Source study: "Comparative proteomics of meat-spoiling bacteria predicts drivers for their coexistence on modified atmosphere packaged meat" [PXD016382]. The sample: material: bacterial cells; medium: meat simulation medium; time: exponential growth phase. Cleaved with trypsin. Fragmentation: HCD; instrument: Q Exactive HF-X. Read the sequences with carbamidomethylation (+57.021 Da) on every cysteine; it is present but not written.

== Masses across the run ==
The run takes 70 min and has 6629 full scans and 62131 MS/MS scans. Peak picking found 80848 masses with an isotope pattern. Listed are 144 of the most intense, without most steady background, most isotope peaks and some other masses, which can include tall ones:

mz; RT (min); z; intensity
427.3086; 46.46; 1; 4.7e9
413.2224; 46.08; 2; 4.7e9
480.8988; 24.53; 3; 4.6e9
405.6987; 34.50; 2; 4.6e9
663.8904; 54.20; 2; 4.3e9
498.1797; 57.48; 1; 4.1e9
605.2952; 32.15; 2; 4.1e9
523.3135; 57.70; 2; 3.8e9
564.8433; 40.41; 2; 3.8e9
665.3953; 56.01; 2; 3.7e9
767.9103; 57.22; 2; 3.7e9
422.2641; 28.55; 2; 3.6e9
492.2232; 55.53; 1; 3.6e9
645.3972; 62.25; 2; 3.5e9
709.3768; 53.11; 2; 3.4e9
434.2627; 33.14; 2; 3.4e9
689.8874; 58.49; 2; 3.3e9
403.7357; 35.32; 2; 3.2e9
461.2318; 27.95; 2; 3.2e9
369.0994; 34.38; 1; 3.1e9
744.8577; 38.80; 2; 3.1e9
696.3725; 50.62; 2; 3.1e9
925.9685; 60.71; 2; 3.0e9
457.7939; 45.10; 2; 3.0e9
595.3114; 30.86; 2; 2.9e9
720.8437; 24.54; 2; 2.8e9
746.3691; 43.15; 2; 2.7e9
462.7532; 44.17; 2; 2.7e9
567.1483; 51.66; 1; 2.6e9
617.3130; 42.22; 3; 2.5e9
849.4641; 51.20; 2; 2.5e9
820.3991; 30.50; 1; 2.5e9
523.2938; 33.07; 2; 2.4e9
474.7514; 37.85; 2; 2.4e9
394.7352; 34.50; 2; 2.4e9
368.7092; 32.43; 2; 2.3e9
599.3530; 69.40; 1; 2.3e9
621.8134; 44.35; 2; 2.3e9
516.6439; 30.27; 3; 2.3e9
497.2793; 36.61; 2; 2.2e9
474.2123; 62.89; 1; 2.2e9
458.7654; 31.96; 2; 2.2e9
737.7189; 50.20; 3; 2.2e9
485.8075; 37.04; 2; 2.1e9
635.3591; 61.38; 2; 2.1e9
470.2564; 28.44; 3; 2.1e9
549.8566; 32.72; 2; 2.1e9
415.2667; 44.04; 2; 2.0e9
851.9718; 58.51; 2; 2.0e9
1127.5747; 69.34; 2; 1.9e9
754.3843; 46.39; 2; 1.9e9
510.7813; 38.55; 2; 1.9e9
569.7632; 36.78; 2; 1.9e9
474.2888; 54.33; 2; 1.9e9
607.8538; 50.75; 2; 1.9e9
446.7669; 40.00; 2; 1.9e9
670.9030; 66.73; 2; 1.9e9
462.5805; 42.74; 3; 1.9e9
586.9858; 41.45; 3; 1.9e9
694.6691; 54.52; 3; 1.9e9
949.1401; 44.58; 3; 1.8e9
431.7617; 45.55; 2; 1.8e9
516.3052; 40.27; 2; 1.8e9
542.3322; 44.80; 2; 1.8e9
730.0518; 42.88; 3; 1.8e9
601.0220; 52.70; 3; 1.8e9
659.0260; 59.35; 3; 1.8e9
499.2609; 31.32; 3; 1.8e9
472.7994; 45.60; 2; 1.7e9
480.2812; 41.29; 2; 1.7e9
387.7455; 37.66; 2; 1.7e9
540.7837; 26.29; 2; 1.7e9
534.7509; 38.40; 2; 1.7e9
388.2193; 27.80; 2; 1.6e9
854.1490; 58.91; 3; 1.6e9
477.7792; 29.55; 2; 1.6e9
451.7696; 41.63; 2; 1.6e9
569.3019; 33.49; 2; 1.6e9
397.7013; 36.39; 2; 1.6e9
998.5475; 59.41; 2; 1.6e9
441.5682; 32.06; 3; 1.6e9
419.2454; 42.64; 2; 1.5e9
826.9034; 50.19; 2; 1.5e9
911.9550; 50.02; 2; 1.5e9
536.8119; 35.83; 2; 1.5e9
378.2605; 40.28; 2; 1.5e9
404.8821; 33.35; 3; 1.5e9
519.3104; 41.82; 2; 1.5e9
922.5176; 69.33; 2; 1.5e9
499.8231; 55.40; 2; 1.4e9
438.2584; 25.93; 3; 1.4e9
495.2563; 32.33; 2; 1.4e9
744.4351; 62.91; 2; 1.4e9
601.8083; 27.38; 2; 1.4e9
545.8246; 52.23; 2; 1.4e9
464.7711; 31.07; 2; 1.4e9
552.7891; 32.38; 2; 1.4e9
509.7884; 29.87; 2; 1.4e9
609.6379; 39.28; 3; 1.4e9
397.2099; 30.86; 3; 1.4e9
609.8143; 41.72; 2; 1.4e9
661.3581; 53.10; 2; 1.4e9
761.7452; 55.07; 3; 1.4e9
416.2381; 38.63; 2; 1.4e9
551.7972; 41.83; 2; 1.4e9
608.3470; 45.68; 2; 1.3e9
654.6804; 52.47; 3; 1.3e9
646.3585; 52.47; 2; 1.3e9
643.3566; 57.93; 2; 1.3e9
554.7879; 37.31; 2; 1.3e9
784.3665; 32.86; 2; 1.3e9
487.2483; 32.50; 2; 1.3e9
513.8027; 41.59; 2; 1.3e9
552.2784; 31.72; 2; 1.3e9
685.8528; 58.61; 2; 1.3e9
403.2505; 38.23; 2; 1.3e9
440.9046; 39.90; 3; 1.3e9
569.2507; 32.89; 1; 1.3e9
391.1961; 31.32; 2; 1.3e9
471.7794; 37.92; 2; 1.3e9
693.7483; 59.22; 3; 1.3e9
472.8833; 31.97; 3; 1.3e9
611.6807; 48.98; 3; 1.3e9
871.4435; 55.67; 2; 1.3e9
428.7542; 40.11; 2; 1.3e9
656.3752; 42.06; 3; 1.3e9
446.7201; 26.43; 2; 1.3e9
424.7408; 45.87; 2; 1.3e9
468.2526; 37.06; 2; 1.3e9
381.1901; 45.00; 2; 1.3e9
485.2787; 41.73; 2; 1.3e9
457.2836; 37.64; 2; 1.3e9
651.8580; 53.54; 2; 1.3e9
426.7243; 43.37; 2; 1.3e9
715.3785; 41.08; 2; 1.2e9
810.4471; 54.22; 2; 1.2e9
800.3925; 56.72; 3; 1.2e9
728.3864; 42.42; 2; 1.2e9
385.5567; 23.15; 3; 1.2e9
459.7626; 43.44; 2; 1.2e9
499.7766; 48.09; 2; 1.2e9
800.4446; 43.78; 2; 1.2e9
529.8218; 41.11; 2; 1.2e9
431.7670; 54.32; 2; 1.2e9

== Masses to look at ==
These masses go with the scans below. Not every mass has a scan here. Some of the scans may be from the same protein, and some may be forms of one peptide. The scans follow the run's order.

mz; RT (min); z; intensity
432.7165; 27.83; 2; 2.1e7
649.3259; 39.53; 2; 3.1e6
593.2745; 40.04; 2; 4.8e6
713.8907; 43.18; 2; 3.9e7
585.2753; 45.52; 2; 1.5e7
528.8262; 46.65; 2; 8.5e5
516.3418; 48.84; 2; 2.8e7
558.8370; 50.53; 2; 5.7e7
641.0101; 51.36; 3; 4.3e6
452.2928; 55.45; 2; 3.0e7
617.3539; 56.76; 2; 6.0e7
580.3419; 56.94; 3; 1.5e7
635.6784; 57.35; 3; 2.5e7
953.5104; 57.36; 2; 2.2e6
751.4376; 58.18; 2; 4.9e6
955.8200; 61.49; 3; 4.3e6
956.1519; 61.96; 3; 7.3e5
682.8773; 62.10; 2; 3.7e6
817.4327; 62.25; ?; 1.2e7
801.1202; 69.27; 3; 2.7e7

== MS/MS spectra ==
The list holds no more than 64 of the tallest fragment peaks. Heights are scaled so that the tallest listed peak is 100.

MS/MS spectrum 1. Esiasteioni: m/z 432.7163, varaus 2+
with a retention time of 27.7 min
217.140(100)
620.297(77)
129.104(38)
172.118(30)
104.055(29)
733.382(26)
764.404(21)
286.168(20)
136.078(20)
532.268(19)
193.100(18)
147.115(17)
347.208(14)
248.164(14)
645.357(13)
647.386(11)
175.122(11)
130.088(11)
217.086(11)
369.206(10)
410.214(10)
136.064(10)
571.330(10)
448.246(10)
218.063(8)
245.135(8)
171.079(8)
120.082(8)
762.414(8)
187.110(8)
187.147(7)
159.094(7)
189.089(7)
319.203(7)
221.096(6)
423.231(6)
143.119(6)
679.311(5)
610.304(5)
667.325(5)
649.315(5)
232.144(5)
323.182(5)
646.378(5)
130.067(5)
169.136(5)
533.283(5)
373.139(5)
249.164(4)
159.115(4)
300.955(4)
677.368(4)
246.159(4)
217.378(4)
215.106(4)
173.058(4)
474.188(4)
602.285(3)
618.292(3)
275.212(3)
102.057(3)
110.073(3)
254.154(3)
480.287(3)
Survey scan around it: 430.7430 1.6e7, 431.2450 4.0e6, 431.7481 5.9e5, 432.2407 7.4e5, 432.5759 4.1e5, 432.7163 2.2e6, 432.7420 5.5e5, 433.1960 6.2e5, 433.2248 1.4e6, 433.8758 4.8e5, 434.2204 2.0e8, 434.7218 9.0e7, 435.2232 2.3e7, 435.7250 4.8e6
Likeliest peptide: MIGDEATK 99%
Fragment ions: imm E (102.057); imm M (104.055); y1-H2O (129.104); y1-NH3 (130.088); y1 (147.115); a2 (217.140); b2 (245.135); y2 (248.164); y3 (319.203); int. GDEA (373.139); y4 (448.246); y6-H2O (602.285); y6 (620.297); y7 (733.382)

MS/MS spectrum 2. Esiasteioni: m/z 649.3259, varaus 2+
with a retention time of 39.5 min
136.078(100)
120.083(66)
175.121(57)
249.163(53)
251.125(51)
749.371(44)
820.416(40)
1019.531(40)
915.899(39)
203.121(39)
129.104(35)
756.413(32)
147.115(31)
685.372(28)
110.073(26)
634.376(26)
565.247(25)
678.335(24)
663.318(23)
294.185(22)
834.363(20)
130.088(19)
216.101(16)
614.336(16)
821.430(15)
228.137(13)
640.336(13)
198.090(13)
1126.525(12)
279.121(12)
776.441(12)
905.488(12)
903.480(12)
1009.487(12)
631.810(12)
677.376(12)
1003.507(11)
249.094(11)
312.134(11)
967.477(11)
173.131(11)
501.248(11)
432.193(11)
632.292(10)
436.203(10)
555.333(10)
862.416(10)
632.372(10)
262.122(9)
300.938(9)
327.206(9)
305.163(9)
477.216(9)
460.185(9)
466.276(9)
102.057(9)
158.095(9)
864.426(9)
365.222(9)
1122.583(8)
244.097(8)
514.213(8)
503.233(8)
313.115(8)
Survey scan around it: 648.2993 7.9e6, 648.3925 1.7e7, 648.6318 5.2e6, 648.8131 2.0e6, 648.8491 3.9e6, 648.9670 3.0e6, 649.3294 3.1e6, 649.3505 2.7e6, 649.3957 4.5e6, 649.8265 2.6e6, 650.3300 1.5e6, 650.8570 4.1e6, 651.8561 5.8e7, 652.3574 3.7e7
Likeliest peptide: FMNEVDTWKK 90%
Fragment ions: imm E (102.057); imm F (120.083); y1-H2O (129.104); y1-NH3 (130.088); y1 (147.115); a2 (251.125); b2 (279.121); y5 (677.376); y6 (776.441); y7 (905.488); y8 (1019.531)

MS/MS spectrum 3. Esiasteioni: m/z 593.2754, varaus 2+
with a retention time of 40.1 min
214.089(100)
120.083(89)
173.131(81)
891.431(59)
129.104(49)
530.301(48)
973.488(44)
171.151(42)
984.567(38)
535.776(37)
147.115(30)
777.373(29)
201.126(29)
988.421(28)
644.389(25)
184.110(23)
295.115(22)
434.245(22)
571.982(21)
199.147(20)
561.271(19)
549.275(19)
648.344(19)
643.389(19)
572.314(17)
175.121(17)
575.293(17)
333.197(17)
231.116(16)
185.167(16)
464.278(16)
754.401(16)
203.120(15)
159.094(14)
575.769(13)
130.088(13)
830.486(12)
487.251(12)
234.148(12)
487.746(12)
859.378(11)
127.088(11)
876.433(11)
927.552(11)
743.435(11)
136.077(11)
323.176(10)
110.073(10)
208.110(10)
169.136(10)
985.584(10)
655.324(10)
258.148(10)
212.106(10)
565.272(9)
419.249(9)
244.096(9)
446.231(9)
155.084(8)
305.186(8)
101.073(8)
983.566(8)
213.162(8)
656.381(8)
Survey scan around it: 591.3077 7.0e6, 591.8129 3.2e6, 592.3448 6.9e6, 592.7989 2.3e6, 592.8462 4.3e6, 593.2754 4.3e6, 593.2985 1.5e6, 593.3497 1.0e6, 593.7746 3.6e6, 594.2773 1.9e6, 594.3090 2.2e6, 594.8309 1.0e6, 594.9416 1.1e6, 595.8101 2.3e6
Likeliest peptide: FM[+15.9949]NEVDTWK 99%
Fragment ions: imm F (120.083); y1-H2O (129.104); y1-NH3 (130.088); y1 (147.115); imm W (159.094); b2-CH4SO (231.116); b2 (295.115); y2 (333.197); y3 (434.245); y4 (549.275); precursor-CH4SO^2 (561.271); y5 (648.344); y7 (891.431)
Probable co-eluting peptide: VVEYMMETGK (2+), giving b2 (199.147); y3 (305.186); y5 (565.272); y7 (859.378); y8 (988.421)

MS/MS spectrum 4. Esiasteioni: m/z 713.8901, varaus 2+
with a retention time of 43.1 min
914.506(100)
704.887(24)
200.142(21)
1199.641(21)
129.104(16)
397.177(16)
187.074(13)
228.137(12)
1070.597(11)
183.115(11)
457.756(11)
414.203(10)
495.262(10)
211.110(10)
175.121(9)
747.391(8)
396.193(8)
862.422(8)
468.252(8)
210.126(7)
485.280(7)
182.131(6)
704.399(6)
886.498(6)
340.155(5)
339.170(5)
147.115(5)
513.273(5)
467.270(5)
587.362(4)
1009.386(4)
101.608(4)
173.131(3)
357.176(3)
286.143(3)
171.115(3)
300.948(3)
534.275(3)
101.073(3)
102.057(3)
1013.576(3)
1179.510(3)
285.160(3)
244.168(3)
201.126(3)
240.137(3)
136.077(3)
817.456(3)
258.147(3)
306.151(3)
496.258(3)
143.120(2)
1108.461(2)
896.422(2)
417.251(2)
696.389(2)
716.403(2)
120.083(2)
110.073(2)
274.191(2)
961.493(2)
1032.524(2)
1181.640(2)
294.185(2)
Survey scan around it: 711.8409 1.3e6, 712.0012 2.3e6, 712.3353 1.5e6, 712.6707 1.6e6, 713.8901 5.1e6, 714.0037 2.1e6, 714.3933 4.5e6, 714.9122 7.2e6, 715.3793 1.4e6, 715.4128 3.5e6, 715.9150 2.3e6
Likeliest peptide: QVEGVPTEAVIER 99%
Fragment ions: a1 (101.073); imm E (102.057); int. AV-CO (143.120); int. AV (171.115); y1 (175.121); int. EG (187.074); a2 (200.142); b2-H2O (210.126); b2-NH3 (211.110); b2 (228.137); int. VEG (286.143); b3-H2O (339.170); b3-NH3 (340.155); b4-H2O (396.193); b4-NH3 (397.177); b4 (414.203); y3 (417.251); y8^2 (457.756); a5 (485.280); b5-H2O (495.262); b5 (513.273); y5 (587.362); precursor-H2O^2 (704.887); y6 (716.403); y7 (817.456); y8 (914.506); y9 (1013.576); y10 (1070.597); y11-H2O (1181.640); y11 (1199.641)

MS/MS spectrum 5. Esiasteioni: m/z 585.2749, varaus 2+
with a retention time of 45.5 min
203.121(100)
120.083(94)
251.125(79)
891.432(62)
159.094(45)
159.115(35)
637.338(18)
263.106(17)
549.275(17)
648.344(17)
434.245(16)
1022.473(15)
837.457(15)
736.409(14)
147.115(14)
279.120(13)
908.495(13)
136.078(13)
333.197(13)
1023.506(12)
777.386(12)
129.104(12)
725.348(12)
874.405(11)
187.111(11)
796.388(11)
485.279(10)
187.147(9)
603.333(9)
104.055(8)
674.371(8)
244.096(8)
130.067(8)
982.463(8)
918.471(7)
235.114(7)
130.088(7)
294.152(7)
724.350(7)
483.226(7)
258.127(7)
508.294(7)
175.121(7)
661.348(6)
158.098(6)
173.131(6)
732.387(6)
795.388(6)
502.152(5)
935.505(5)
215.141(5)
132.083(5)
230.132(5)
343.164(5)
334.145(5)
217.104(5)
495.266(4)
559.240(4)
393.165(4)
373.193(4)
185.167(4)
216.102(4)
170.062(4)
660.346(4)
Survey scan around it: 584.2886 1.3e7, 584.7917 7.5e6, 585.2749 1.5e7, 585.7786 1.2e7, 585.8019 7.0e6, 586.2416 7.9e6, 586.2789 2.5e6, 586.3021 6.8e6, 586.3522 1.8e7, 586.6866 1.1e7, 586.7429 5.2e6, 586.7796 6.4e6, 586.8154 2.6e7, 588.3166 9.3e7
Against scan 3, this peptide measures about 16.00 Da lighter. The peaks in common include that scan's y1, y2, y3, y4, y5 and y7. Moved by the same mass: scan 3's b2 to 279.120.
Likeliest peptide: FMNEVDTWK 99%
Fragment ions: imm M (104.055); imm F (120.083); y1-H2O (129.104); y1-NH3 (130.088); y1 (147.115); imm W (159.094); int. NE-CO (216.102); int. NE (244.096); a2 (251.125); b2 (279.120); y2 (333.197); int. NEV (343.164); b3 (393.165); y3 (434.245); y4 (549.275); y5 (648.344); y6 (777.386); y7-NH3 (874.405); y7 (891.432); y8 (1022.473)
Probable co-eluting peptide: FDATVEVAYR (2+), giving y1 (175.121); b2 (263.106); b3 (334.145); y4 (508.294); y5 (637.338); y6 (736.409); y7 (837.457); y8 (908.495)

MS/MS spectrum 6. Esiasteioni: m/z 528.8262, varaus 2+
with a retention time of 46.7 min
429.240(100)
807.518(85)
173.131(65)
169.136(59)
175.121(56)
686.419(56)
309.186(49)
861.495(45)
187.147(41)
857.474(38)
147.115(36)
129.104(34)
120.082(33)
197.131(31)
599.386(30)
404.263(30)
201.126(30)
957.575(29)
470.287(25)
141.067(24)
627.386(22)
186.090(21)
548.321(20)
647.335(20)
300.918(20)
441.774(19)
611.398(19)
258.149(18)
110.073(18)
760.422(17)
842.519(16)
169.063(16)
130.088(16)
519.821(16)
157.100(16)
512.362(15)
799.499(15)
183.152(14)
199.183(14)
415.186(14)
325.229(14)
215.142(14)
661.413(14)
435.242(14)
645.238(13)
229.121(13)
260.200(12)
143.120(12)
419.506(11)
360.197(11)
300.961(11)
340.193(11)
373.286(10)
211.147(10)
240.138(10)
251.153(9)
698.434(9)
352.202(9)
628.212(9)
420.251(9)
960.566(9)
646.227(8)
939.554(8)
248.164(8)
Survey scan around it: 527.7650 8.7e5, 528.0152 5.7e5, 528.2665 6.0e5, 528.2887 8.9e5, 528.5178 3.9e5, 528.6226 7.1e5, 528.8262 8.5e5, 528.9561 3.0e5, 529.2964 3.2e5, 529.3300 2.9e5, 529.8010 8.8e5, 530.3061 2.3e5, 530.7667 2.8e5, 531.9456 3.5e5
Likeliest peptide: VGTLSPEILK 99%
Fragment ions: a2 (129.104); y1-NH3 (130.088); y1 (147.115); b2 (157.100); b3-H2O (240.138); b3 (258.149); y2 (260.200); int. PEI (340.193); y3 (373.286); y8-H2O^2 (441.774); y9-H2O^2 (470.287); precursor-H2O^2 (519.821); y5 (599.386); y6 (686.419); y7 (799.499); y9-H2O (939.554); y9 (957.575)

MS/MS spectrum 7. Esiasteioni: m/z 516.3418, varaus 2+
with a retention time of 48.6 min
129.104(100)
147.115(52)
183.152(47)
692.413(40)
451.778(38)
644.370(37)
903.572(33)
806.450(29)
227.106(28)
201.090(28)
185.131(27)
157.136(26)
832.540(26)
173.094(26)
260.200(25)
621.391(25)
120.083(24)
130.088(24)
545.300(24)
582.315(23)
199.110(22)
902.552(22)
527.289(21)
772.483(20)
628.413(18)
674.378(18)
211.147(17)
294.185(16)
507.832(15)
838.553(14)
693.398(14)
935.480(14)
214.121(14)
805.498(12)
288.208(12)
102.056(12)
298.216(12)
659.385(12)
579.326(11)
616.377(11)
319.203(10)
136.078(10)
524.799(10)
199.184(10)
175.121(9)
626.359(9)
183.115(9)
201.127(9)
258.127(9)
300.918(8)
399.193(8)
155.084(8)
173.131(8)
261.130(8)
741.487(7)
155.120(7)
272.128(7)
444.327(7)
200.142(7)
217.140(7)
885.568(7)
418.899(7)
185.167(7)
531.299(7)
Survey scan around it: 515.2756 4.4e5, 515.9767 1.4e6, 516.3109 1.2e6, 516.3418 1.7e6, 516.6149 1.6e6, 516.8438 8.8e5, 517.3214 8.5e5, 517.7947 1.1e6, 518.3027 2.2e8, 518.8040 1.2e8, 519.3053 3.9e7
Likeliest peptide: KAFQLALLK 99%
Fragment ions: imm F (120.083); y1-H2O (129.104); y1-NH3 (130.088); y1 (147.115); b2-NH3 (183.115); b2 (200.142); y2 (260.200); int. LAL (298.216); y4 (444.327); precursor-NH3^2 (507.832); b7 (772.483); y7 (832.540); b8 (885.568); y8 (903.572)
Probable co-eluting peptide: KVSETVPIIM[+15.9949]LTAK (3+), giving y3 (319.203); b5 (545.300); y5 (579.326); b6 (644.370); y6 (692.413); y7 (805.498); y8 (902.552)

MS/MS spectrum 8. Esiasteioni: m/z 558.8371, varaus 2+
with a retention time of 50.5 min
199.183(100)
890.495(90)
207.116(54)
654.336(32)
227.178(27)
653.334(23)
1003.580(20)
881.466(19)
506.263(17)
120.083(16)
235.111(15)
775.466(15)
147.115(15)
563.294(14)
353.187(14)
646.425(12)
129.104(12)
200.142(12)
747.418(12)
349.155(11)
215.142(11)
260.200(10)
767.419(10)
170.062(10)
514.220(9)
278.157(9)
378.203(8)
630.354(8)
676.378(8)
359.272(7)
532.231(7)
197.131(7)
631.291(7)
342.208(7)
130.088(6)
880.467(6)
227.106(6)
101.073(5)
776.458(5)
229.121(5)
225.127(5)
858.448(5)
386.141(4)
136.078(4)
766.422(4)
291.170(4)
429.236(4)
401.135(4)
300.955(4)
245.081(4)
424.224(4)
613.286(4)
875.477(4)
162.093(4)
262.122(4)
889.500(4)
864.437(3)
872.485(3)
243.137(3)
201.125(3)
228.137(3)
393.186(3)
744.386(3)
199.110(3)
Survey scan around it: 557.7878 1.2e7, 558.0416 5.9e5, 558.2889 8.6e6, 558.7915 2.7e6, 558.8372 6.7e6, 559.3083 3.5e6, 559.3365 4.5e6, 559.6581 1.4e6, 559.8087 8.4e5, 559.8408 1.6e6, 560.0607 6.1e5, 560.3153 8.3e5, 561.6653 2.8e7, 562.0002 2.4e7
Likeliest peptide: LLDESSLVLK 99%
Fragment ions: y1-H2O (129.104); y1-NH3 (130.088); y1 (147.115); a2 (199.183); int. SL (201.125); b2 (227.178); int. LD (229.121); int. DE (245.081); y2 (260.200); b3 (342.208); y3 (359.272); y6 (646.425); y7 (775.466); y8-H2O (872.485); y8 (890.495); y9 (1003.580)
Probable co-eluting peptide: SFNIFGASGSK (2+), giving b2 (235.111); y3 (291.170); b3 (349.155); y4 (378.203); y6 (506.263); y7 (653.334); y8 (766.422); y9 (880.467)

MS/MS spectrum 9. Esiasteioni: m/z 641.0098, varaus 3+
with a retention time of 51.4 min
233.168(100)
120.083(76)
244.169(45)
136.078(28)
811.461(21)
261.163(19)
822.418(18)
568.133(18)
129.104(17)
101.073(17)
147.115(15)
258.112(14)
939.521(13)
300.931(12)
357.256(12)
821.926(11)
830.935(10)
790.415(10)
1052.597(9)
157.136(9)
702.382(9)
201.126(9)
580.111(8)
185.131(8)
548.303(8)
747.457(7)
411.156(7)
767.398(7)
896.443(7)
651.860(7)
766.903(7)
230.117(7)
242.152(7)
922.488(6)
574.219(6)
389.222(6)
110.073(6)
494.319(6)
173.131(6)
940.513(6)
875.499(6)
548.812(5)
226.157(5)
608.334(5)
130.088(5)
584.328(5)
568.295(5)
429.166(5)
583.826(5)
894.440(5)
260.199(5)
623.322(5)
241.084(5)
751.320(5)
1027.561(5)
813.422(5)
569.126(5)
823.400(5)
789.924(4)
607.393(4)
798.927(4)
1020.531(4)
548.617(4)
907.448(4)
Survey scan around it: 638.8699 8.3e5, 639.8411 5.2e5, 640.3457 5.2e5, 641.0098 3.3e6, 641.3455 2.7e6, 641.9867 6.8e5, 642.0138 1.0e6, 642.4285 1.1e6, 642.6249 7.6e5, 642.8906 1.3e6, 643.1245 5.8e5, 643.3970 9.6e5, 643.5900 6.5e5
Likeliest peptide: FIQETSYLQGM[+15.9949]LHLPK 99%
Fragment ions: imm Q (101.073); imm H (110.073); imm F (120.083); y1-H2O (129.104); y1-NH3 (130.088); imm Y (136.078); y1 (147.115); y2-H2O (226.157); int. QE-CO (230.117); a2 (233.168); int. IQ (242.152); y2 (244.169); int. QE (258.112); b2 (261.163); y3 (357.256); b3 (389.222); y4 (494.319); y10^2 (608.334); y11^2 (651.860); y12^2 (702.382); y7-CH4SO (747.457); y13^2 (766.903); y13^2 isotope (767.398); y7 (811.461); y14-H2O^2 (821.926); y14-NH3^2 (822.418); y14^2 (830.935); y8-NH3 (922.488); y8 (939.521); y9 (1052.597)

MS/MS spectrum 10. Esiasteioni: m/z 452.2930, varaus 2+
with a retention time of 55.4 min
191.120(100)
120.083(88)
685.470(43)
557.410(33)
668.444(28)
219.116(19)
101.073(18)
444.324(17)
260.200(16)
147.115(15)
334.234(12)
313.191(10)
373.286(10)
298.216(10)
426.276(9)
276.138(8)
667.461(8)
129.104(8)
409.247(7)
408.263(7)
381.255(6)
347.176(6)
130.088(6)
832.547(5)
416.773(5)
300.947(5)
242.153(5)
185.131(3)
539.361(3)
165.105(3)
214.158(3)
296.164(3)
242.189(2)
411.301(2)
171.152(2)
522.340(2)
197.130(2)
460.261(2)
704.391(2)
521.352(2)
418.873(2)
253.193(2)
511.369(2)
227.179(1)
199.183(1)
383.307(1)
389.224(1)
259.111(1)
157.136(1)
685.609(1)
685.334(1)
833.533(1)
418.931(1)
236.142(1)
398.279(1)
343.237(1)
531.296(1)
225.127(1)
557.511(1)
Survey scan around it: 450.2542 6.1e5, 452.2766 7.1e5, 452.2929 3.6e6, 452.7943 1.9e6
Relative to scan 7, this peptide measures about 128.10 Da lighter. The peaks in common include that scan's y1, y2, y4 and y7.
Likeliest peptide: AFQLALLK 99%
Fragment ions: imm Q (101.073); imm F (120.083); y1-H2O (129.104); y1-NH3 (130.088); y1 (147.115); int. LA-CO (157.136); int. LA (185.131); a2 (191.120); int. LL-CO (199.183); int. QL-CO (214.158); b2 (219.116); int. LL (227.179); int. QL (242.153); y2-H2O (242.189); y2 (260.200); int. FQ (276.138); int. LAL (298.216); int. QLA (313.191); y6^2 (343.237); b3 (347.176); y3 (373.286); int. FQL (389.224); y7-NH3^2 (408.263); int. LALL (411.301); y7^2 (416.773); int. QLAL (426.276); y4 (444.324); b4 (460.261); b5 (531.296); y5 (557.410); y6-NH3 (668.444); y6 (685.470); y7 (832.547)

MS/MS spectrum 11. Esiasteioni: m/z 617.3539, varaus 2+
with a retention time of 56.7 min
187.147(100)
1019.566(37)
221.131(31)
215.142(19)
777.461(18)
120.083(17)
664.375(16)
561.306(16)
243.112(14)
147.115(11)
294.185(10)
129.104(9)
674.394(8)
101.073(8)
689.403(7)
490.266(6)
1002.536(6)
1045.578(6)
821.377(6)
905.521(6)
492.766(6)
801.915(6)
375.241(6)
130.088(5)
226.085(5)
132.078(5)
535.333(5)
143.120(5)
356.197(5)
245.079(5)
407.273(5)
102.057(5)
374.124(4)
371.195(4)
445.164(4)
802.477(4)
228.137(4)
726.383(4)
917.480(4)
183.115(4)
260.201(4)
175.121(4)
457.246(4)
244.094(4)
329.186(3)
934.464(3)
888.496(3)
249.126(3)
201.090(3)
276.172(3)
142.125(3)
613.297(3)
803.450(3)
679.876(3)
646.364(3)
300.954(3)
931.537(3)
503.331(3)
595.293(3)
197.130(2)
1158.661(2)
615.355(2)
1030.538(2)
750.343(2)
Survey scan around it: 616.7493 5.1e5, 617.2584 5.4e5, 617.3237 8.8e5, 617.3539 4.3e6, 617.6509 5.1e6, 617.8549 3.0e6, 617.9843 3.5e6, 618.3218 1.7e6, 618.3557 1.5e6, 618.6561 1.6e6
Likeliest peptide: TINQIEQLFK 99%
Fragment ions: imm Q (101.073); imm E (102.057); imm F (120.083); y1-H2O (129.104); y1-NH3 (130.088); y1 (147.115); a2 (187.147); b2-H2O (197.130); b2 (215.142); int. IN (228.137); int. NQ (243.112); y2-H2O (276.172); y2 (294.185); b3 (329.186); int. INQ (356.197); int. QIE (371.195); y3 (407.273); b4 (457.246); y4 (535.333); y5-H2O (646.364); y5 (664.375); y6 (777.461); y7-NH3 (888.496); y7 (905.521); y8-NH3 (1002.536); y8 (1019.566)
Probable co-eluting peptide: KTFDEEALNELADSIR (3+), giving y1 (175.121); y3 (375.241); y4 (490.266); y5 (561.306); y6 (674.394); b6 (750.343); b7 (821.377); y8 (917.480); b8 (934.464)

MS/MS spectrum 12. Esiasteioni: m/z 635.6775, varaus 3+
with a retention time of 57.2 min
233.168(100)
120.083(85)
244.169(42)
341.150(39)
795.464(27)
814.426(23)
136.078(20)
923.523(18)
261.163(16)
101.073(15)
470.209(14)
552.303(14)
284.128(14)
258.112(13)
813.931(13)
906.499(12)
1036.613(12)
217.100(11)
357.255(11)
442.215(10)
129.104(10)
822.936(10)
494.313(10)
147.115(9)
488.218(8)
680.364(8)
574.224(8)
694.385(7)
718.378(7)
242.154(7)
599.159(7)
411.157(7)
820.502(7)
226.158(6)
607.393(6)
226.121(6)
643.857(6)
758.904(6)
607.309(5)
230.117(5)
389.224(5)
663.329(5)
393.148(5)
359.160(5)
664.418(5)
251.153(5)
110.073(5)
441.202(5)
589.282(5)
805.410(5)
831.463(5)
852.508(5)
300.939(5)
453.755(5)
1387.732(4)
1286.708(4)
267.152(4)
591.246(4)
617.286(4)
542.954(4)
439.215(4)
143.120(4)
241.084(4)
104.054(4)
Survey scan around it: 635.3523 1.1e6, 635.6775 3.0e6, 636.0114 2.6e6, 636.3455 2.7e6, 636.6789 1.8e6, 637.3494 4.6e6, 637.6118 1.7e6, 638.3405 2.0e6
Compared with scan 9, this peptide measures about 16.00 Da lighter. Shared peaks include scan 9's b2, b3, y1, y2, y3 and y4. Moved by the same mass, divided by the ion's charge: that scan's y7 to 795.464, y8 to 923.523, y9 to 1036.613, y11^2 to 643.857, y12^2 to 694.385.
Likeliest peptide: FIQETSYLQGMLHLPK 99%
Fragment ions: imm Q (101.073); imm M (104.054); imm H (110.073); imm F (120.083); y1-H2O (129.104); imm Y (136.078); y1 (147.115); y2-H2O (226.158); int. QE-CO (230.117); a2 (233.168); int. IQ (242.154); y2 (244.169); int. LH (251.153); int. QE (258.112); b2 (261.163); int. QET-H2O (341.150); y3 (357.255); int. QET (359.160); b3 (389.224); int. GMLH (439.215); y8-NH3^2 (453.755); y4 (494.313); y5 (607.393); y11^2 (643.857); y12^2 (694.385); y13^2 (758.904); y7 (795.464); y14-H2O^2 (813.931); y14-NH3^2 (814.426); y14^2 (822.936); y8-NH3 (906.499); y8 (923.523); y9 (1036.613); y11 (1286.708)

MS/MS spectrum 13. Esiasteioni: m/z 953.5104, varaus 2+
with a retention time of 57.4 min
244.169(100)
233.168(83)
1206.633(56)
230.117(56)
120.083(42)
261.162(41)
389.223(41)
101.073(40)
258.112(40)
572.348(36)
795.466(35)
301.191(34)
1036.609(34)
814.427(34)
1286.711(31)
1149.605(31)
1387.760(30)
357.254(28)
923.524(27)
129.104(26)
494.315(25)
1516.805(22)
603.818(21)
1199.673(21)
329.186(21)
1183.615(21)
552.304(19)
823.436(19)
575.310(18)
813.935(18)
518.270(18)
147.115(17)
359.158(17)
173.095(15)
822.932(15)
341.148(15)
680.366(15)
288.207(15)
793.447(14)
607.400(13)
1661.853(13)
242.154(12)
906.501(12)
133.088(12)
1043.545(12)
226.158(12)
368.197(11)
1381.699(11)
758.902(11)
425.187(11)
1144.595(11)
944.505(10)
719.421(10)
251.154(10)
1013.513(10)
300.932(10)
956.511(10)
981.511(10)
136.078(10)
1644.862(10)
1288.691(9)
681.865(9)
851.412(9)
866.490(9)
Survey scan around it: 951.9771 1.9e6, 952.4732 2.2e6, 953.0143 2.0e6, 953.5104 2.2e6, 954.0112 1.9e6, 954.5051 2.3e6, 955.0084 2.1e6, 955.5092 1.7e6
Likeliest peptide: FIQETSYLQGMLHLPK via the M+1 peak 99%
Fragment ions: imm Q (101.073); imm F (120.083); y1-H2O (129.104); imm Y (136.078); y1 (147.115); y2-H2O (226.158); int. QE-CO (230.117); a2 (233.168); int. IQ (242.154); y2 (244.169); int. LH (251.154); int. QE (258.112); b2 (261.162); int. QET-H2O (341.148); y3 (357.254); int. QET (359.158); b3 (389.223); y4 (494.315); b4 (518.270); y5 (607.400); y13^2 (758.902); y7 (795.466); y14-H2O^2 (813.935); y14-NH3^2 (814.427); y14^2 (822.932); y14^2 isotope (823.436); b7-H2O (851.412); y8-NH3 (906.501); y8 (923.524); precursor-NH3^2 (944.505); y9 (1036.609); y10 (1199.673); y11 (1286.711); y12 (1387.760); y13 (1516.805); y14 (1644.862); b14 (1661.853)

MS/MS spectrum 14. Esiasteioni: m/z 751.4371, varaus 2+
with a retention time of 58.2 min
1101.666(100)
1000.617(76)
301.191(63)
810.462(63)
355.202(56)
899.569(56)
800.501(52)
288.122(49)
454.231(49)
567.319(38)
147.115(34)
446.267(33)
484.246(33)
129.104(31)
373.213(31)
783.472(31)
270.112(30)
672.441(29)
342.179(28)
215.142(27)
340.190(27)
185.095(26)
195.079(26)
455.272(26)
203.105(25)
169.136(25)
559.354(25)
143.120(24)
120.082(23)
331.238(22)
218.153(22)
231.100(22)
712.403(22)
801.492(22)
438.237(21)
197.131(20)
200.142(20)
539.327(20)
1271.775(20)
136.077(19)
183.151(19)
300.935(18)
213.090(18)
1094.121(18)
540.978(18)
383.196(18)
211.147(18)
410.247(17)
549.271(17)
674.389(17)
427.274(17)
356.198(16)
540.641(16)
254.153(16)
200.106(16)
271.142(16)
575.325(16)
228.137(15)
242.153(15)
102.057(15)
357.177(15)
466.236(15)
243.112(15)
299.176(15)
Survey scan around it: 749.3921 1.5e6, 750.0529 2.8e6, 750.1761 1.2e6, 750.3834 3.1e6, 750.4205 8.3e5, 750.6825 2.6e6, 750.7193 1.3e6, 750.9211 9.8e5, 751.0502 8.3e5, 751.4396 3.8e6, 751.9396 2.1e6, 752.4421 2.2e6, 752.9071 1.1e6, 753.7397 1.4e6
Likeliest peptide: ETGLTTVQLLDLAK 99%
Fragment ions: a1 (102.057); y1-H2O (129.104); y1 (147.115); int. LT-H2O (197.131); y2-H2O (200.142); a2 (203.105); b2-H2O (213.090); int. LT (215.142); y2 (218.153); int. VQ (228.137); b2 (231.100); int. QL (242.153); b3-H2O (270.112); b3 (288.122); y3 (331.238); int. TGLT (373.213); b4-H2O (383.196); y4 (446.267); b5-H2O (484.246); y5 (559.354); y6 (672.441); y7-NH3 (783.472); y7 (800.501); y8 (899.569); y9 (1000.617); y10 (1101.666); y12 (1271.775)

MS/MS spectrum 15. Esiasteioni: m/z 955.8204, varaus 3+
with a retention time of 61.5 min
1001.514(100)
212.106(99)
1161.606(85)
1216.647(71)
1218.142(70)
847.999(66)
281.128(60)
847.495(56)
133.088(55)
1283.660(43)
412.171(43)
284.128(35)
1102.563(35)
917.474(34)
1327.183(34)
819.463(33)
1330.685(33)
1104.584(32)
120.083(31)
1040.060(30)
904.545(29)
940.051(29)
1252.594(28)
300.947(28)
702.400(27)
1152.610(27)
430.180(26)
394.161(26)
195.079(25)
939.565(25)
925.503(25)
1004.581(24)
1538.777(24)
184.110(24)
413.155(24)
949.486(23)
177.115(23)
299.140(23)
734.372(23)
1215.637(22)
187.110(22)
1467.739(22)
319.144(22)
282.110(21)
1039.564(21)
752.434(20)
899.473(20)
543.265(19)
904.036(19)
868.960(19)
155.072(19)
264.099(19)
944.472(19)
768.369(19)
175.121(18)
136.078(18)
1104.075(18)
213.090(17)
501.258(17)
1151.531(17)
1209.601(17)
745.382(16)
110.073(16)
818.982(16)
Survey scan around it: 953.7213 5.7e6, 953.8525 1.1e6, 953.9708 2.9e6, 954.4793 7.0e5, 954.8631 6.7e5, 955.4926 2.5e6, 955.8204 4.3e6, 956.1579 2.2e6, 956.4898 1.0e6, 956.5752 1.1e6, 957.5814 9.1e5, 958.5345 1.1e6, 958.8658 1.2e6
Likeliest peptide: VDNLQANHQMTPDAIGFIM[+15.9949]SYIIEK via the M+1 peak 25%; MPSAVGYQPTLATEMGQLQERITSTR 20%
Fragment ions (first sequence): imm H (110.073); imm F (120.083); imm Y (136.078); a2 (187.110); y6 (752.434); b10 (1151.531); y10 (1216.647); b11 (1252.594)

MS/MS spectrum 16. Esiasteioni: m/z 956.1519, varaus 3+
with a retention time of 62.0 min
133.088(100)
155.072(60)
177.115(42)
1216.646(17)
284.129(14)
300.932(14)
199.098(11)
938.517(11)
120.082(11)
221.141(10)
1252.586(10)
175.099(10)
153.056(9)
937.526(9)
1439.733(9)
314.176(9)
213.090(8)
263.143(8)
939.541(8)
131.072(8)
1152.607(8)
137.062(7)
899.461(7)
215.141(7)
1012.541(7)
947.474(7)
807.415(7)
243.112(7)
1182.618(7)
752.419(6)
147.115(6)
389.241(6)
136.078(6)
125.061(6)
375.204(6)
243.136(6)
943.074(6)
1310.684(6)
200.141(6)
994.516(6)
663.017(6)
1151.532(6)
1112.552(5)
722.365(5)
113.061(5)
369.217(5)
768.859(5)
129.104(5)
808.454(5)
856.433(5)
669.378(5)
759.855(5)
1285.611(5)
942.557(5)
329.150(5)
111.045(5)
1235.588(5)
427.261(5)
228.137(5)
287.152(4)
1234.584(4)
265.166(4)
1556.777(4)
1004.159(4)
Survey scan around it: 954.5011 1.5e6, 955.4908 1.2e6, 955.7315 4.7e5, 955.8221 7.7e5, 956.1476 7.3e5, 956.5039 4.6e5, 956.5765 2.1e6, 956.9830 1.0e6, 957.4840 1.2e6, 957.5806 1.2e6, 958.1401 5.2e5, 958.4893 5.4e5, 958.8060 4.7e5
Likeliest peptide: TDNLQANHQMTPDAIGFIM[+15.9949]SYLIEK 75%
Fragment ions: imm F (120.082); y1-H2O (129.104); imm Y (136.078); y1 (147.115); y3 (389.241); y6 (752.419); y7 (899.461); y8-H2O (994.516); y8 (1012.541); y19^2 (1112.552); y10 (1216.646)
Probable co-eluting peptide: ESGSIEQDADIVAFLYR (2+), giving y5 (669.378); y10 (1182.618); y11 (1310.684); y12 (1439.733)

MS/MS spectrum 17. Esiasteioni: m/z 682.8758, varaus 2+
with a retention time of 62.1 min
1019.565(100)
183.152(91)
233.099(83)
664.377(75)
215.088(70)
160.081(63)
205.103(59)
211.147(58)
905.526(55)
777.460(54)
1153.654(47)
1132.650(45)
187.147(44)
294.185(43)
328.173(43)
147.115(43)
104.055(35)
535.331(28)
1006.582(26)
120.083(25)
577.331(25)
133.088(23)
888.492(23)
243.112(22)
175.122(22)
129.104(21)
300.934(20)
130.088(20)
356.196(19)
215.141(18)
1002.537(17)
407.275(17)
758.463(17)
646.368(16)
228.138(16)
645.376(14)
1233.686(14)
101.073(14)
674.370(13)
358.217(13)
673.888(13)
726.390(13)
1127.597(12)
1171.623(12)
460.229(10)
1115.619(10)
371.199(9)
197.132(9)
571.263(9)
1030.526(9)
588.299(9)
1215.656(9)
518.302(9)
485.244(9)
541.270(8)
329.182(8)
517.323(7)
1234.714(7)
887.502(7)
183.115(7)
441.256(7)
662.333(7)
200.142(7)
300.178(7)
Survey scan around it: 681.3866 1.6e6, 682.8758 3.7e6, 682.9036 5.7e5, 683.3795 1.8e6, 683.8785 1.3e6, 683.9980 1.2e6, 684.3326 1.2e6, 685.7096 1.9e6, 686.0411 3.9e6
Against scan 11, the neutral mass is about 131.04 Da heavier. Shared peaks include that scan's y1, y2, y3, y4, y5, y6, y7 and y8. Moved by the same mass: that scan's b3 to 460.229 (b4 here).
Likeliest peptide: MTINQIEQLFK 99%
Fragment ions: imm Q (101.073); imm M (104.055); imm F (120.083); y1-H2O (129.104); y1-NH3 (130.088); y1 (147.115); int. TI-CO (187.147); int. TI-H2O (197.132); int. IN-CO (200.142); a2 (205.103); b2-H2O (215.088); int. TI (215.141); int. IN (228.138); b2 (233.099); int. NQ (243.112); y2 (294.185); b3-H2O (328.173); int. INQ (356.196); int. QIE (371.199); y3 (407.275); b4 (460.229); int. NQIE (485.244); y4-H2O (517.323); y4-NH3 (518.302); y4 (535.331); b5-NH3 (571.263); y5-H2O (646.368); y5 (664.377); y6 (777.460); y7-NH3 (888.492); y7 (905.526); y8-NH3 (1002.537); y8 (1019.565); y9-NH3 (1115.619); y9 (1132.650)

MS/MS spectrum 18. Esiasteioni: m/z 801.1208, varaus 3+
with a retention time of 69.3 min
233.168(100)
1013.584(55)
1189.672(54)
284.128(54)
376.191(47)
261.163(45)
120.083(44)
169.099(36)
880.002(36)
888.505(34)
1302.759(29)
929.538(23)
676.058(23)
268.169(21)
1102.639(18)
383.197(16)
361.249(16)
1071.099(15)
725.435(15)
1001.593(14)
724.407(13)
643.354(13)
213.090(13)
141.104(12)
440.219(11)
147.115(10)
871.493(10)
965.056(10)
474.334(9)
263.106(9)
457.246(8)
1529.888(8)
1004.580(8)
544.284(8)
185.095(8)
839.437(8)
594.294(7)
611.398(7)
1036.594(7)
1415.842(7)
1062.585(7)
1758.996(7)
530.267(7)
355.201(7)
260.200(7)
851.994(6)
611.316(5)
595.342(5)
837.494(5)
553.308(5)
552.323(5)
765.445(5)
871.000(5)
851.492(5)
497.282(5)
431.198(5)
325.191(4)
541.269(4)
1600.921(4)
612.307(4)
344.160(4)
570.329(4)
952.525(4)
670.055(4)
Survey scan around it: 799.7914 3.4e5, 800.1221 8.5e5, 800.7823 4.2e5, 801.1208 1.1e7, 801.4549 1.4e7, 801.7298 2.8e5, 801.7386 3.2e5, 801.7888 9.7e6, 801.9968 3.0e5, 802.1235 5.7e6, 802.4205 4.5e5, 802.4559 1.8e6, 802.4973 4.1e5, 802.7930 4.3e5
Likeliest peptide: IFDPAVGTANLLSTIYNHLTLK 99%
Fragment ions: imm F (120.083); int. PA-CO (141.104); y1 (147.115); int. PA (169.099); int. DP-CO (185.095); int. DP (213.090); a2 (233.168); y2 (260.200); b2 (261.163); int. FD (263.106); int. PAV (268.169); int. DPA (284.128); int. PAVG (325.191); int. GTAN (344.160); y3 (361.249); b3 (376.191); int. DPAV (383.197); int. FDPA (431.198); y4 (474.334); int. PAVGTA (497.282); b5 (544.284); y10^2 (595.342); y5 (611.398); b6 (643.354); y19^3 (676.058); y6 (725.435); y13^2 (765.445); y15^2 (851.492); y15^2 isotope (851.994); y16-H2O^2 (871.000); y16-NH3^2 (871.493); y16^2 (880.002); y7 (888.505); y17^2 (929.538); y18^2 (965.056); y8 (1001.593); y19-H2O^2 (1004.580); y19^2 (1013.584); y20-NH3^2 (1062.585); y20^2 (1071.099); y9 (1102.639); y10 (1189.672); y11 (1302.759); y12 (1415.842); y13 (1529.888); y14 (1600.921); y16 (1758.996)

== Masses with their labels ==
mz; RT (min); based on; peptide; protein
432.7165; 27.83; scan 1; MIGDEATK; Class I SAM-dependent methyltransferase (A0AAW9JX71)
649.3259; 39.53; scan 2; FMNEVDTWKK; Class I SAM-dependent methyltransferase (A0AAW9JX71)
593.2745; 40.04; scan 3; FM[+15.9949]NEVDTWK; Class I SAM-dependent methyltransferase (A0AAW9JX71)
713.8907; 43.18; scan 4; QVEGVPTEAVIER; Class I SAM-dependent methyltransferase (A0AAW9JX71)
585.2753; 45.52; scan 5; FMNEVDTWK; Class I SAM-dependent methyltransferase (A0AAW9JX71)
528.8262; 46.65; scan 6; VGTLSPEILK; DNA binding domain-containing protein (A0AAW9JZ31)
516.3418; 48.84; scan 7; KAFQLALLK; Class I SAM-dependent methyltransferase (A0AAW9JX71)
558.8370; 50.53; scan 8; LLDESSLVLK; Class I SAM-dependent methyltransferase (A0AAW9JX71)
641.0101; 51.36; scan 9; FIQETSYLQGM[+15.9949]LHLPK; Class I SAM-dependent methyltransferase (A0AAW9JX71)
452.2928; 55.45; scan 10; AFQLALLK; Class I SAM-dependent methyltransferase (A0AAW9JX71)
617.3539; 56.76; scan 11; TINQIEQLFK; Class I SAM-dependent methyltransferase (A0AAW9JX71)
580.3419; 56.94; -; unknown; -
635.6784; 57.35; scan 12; FIQETSYLQGMLHLPK; Class I SAM-dependent methyltransferase (A0AAW9JX71)
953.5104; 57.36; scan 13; FIQETSYLQGMLHLPK via the M+1 peak; Class I SAM-dependent methyltransferase (A0AAW9JX71)
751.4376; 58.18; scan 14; ETGLTTVQLLDLAK; DNA binding domain-containing protein (A0AAW9JZ31)
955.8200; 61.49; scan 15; VDNLQANHQMTPDAIGFIM[+15.9949]SYIIEK via the M+1 peak (only a guess); Class I SAM-dependent methyltransferase (A0AAW9JX71), if the peptide is right
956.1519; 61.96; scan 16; TDNLQANHQMTPDAIGFIM[+15.9949]SYLIEK (uncertain); a variant or close relative of Class I SAM-dependent methyltransferase (A0AAW9JX71), if the peptide is right
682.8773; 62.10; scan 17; MTINQIEQLFK; Class I SAM-dependent methyltransferase (A0AAW9JX71)
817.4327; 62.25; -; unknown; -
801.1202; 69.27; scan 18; IFDPAVGTANLLSTIYNHLTLK; Class I SAM-dependent methyltransferase (A0AAW9JX71)

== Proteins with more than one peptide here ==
- Scans 1, 2, 3, 4, 5, 7, 8, 9, 10, 11, 12, 13, 17 and 18: 11 peptides of Class I SAM-dependent methyltransferase (RAK27_16390, A0AAW9JX71). These scans cover residues 1-21, 47-59, 79-87, 116-123, 126-147, 263-278 and 323-332 of its 335 residues. Scans 15 and 16 may belong here too.
- Scans 6 and 14: 2 peptides of DNA binding domain-containing protein (RAK27_08840, A0AAW9JZ31). These scans cover residues 71-84 and 97-106 of its 291 residues.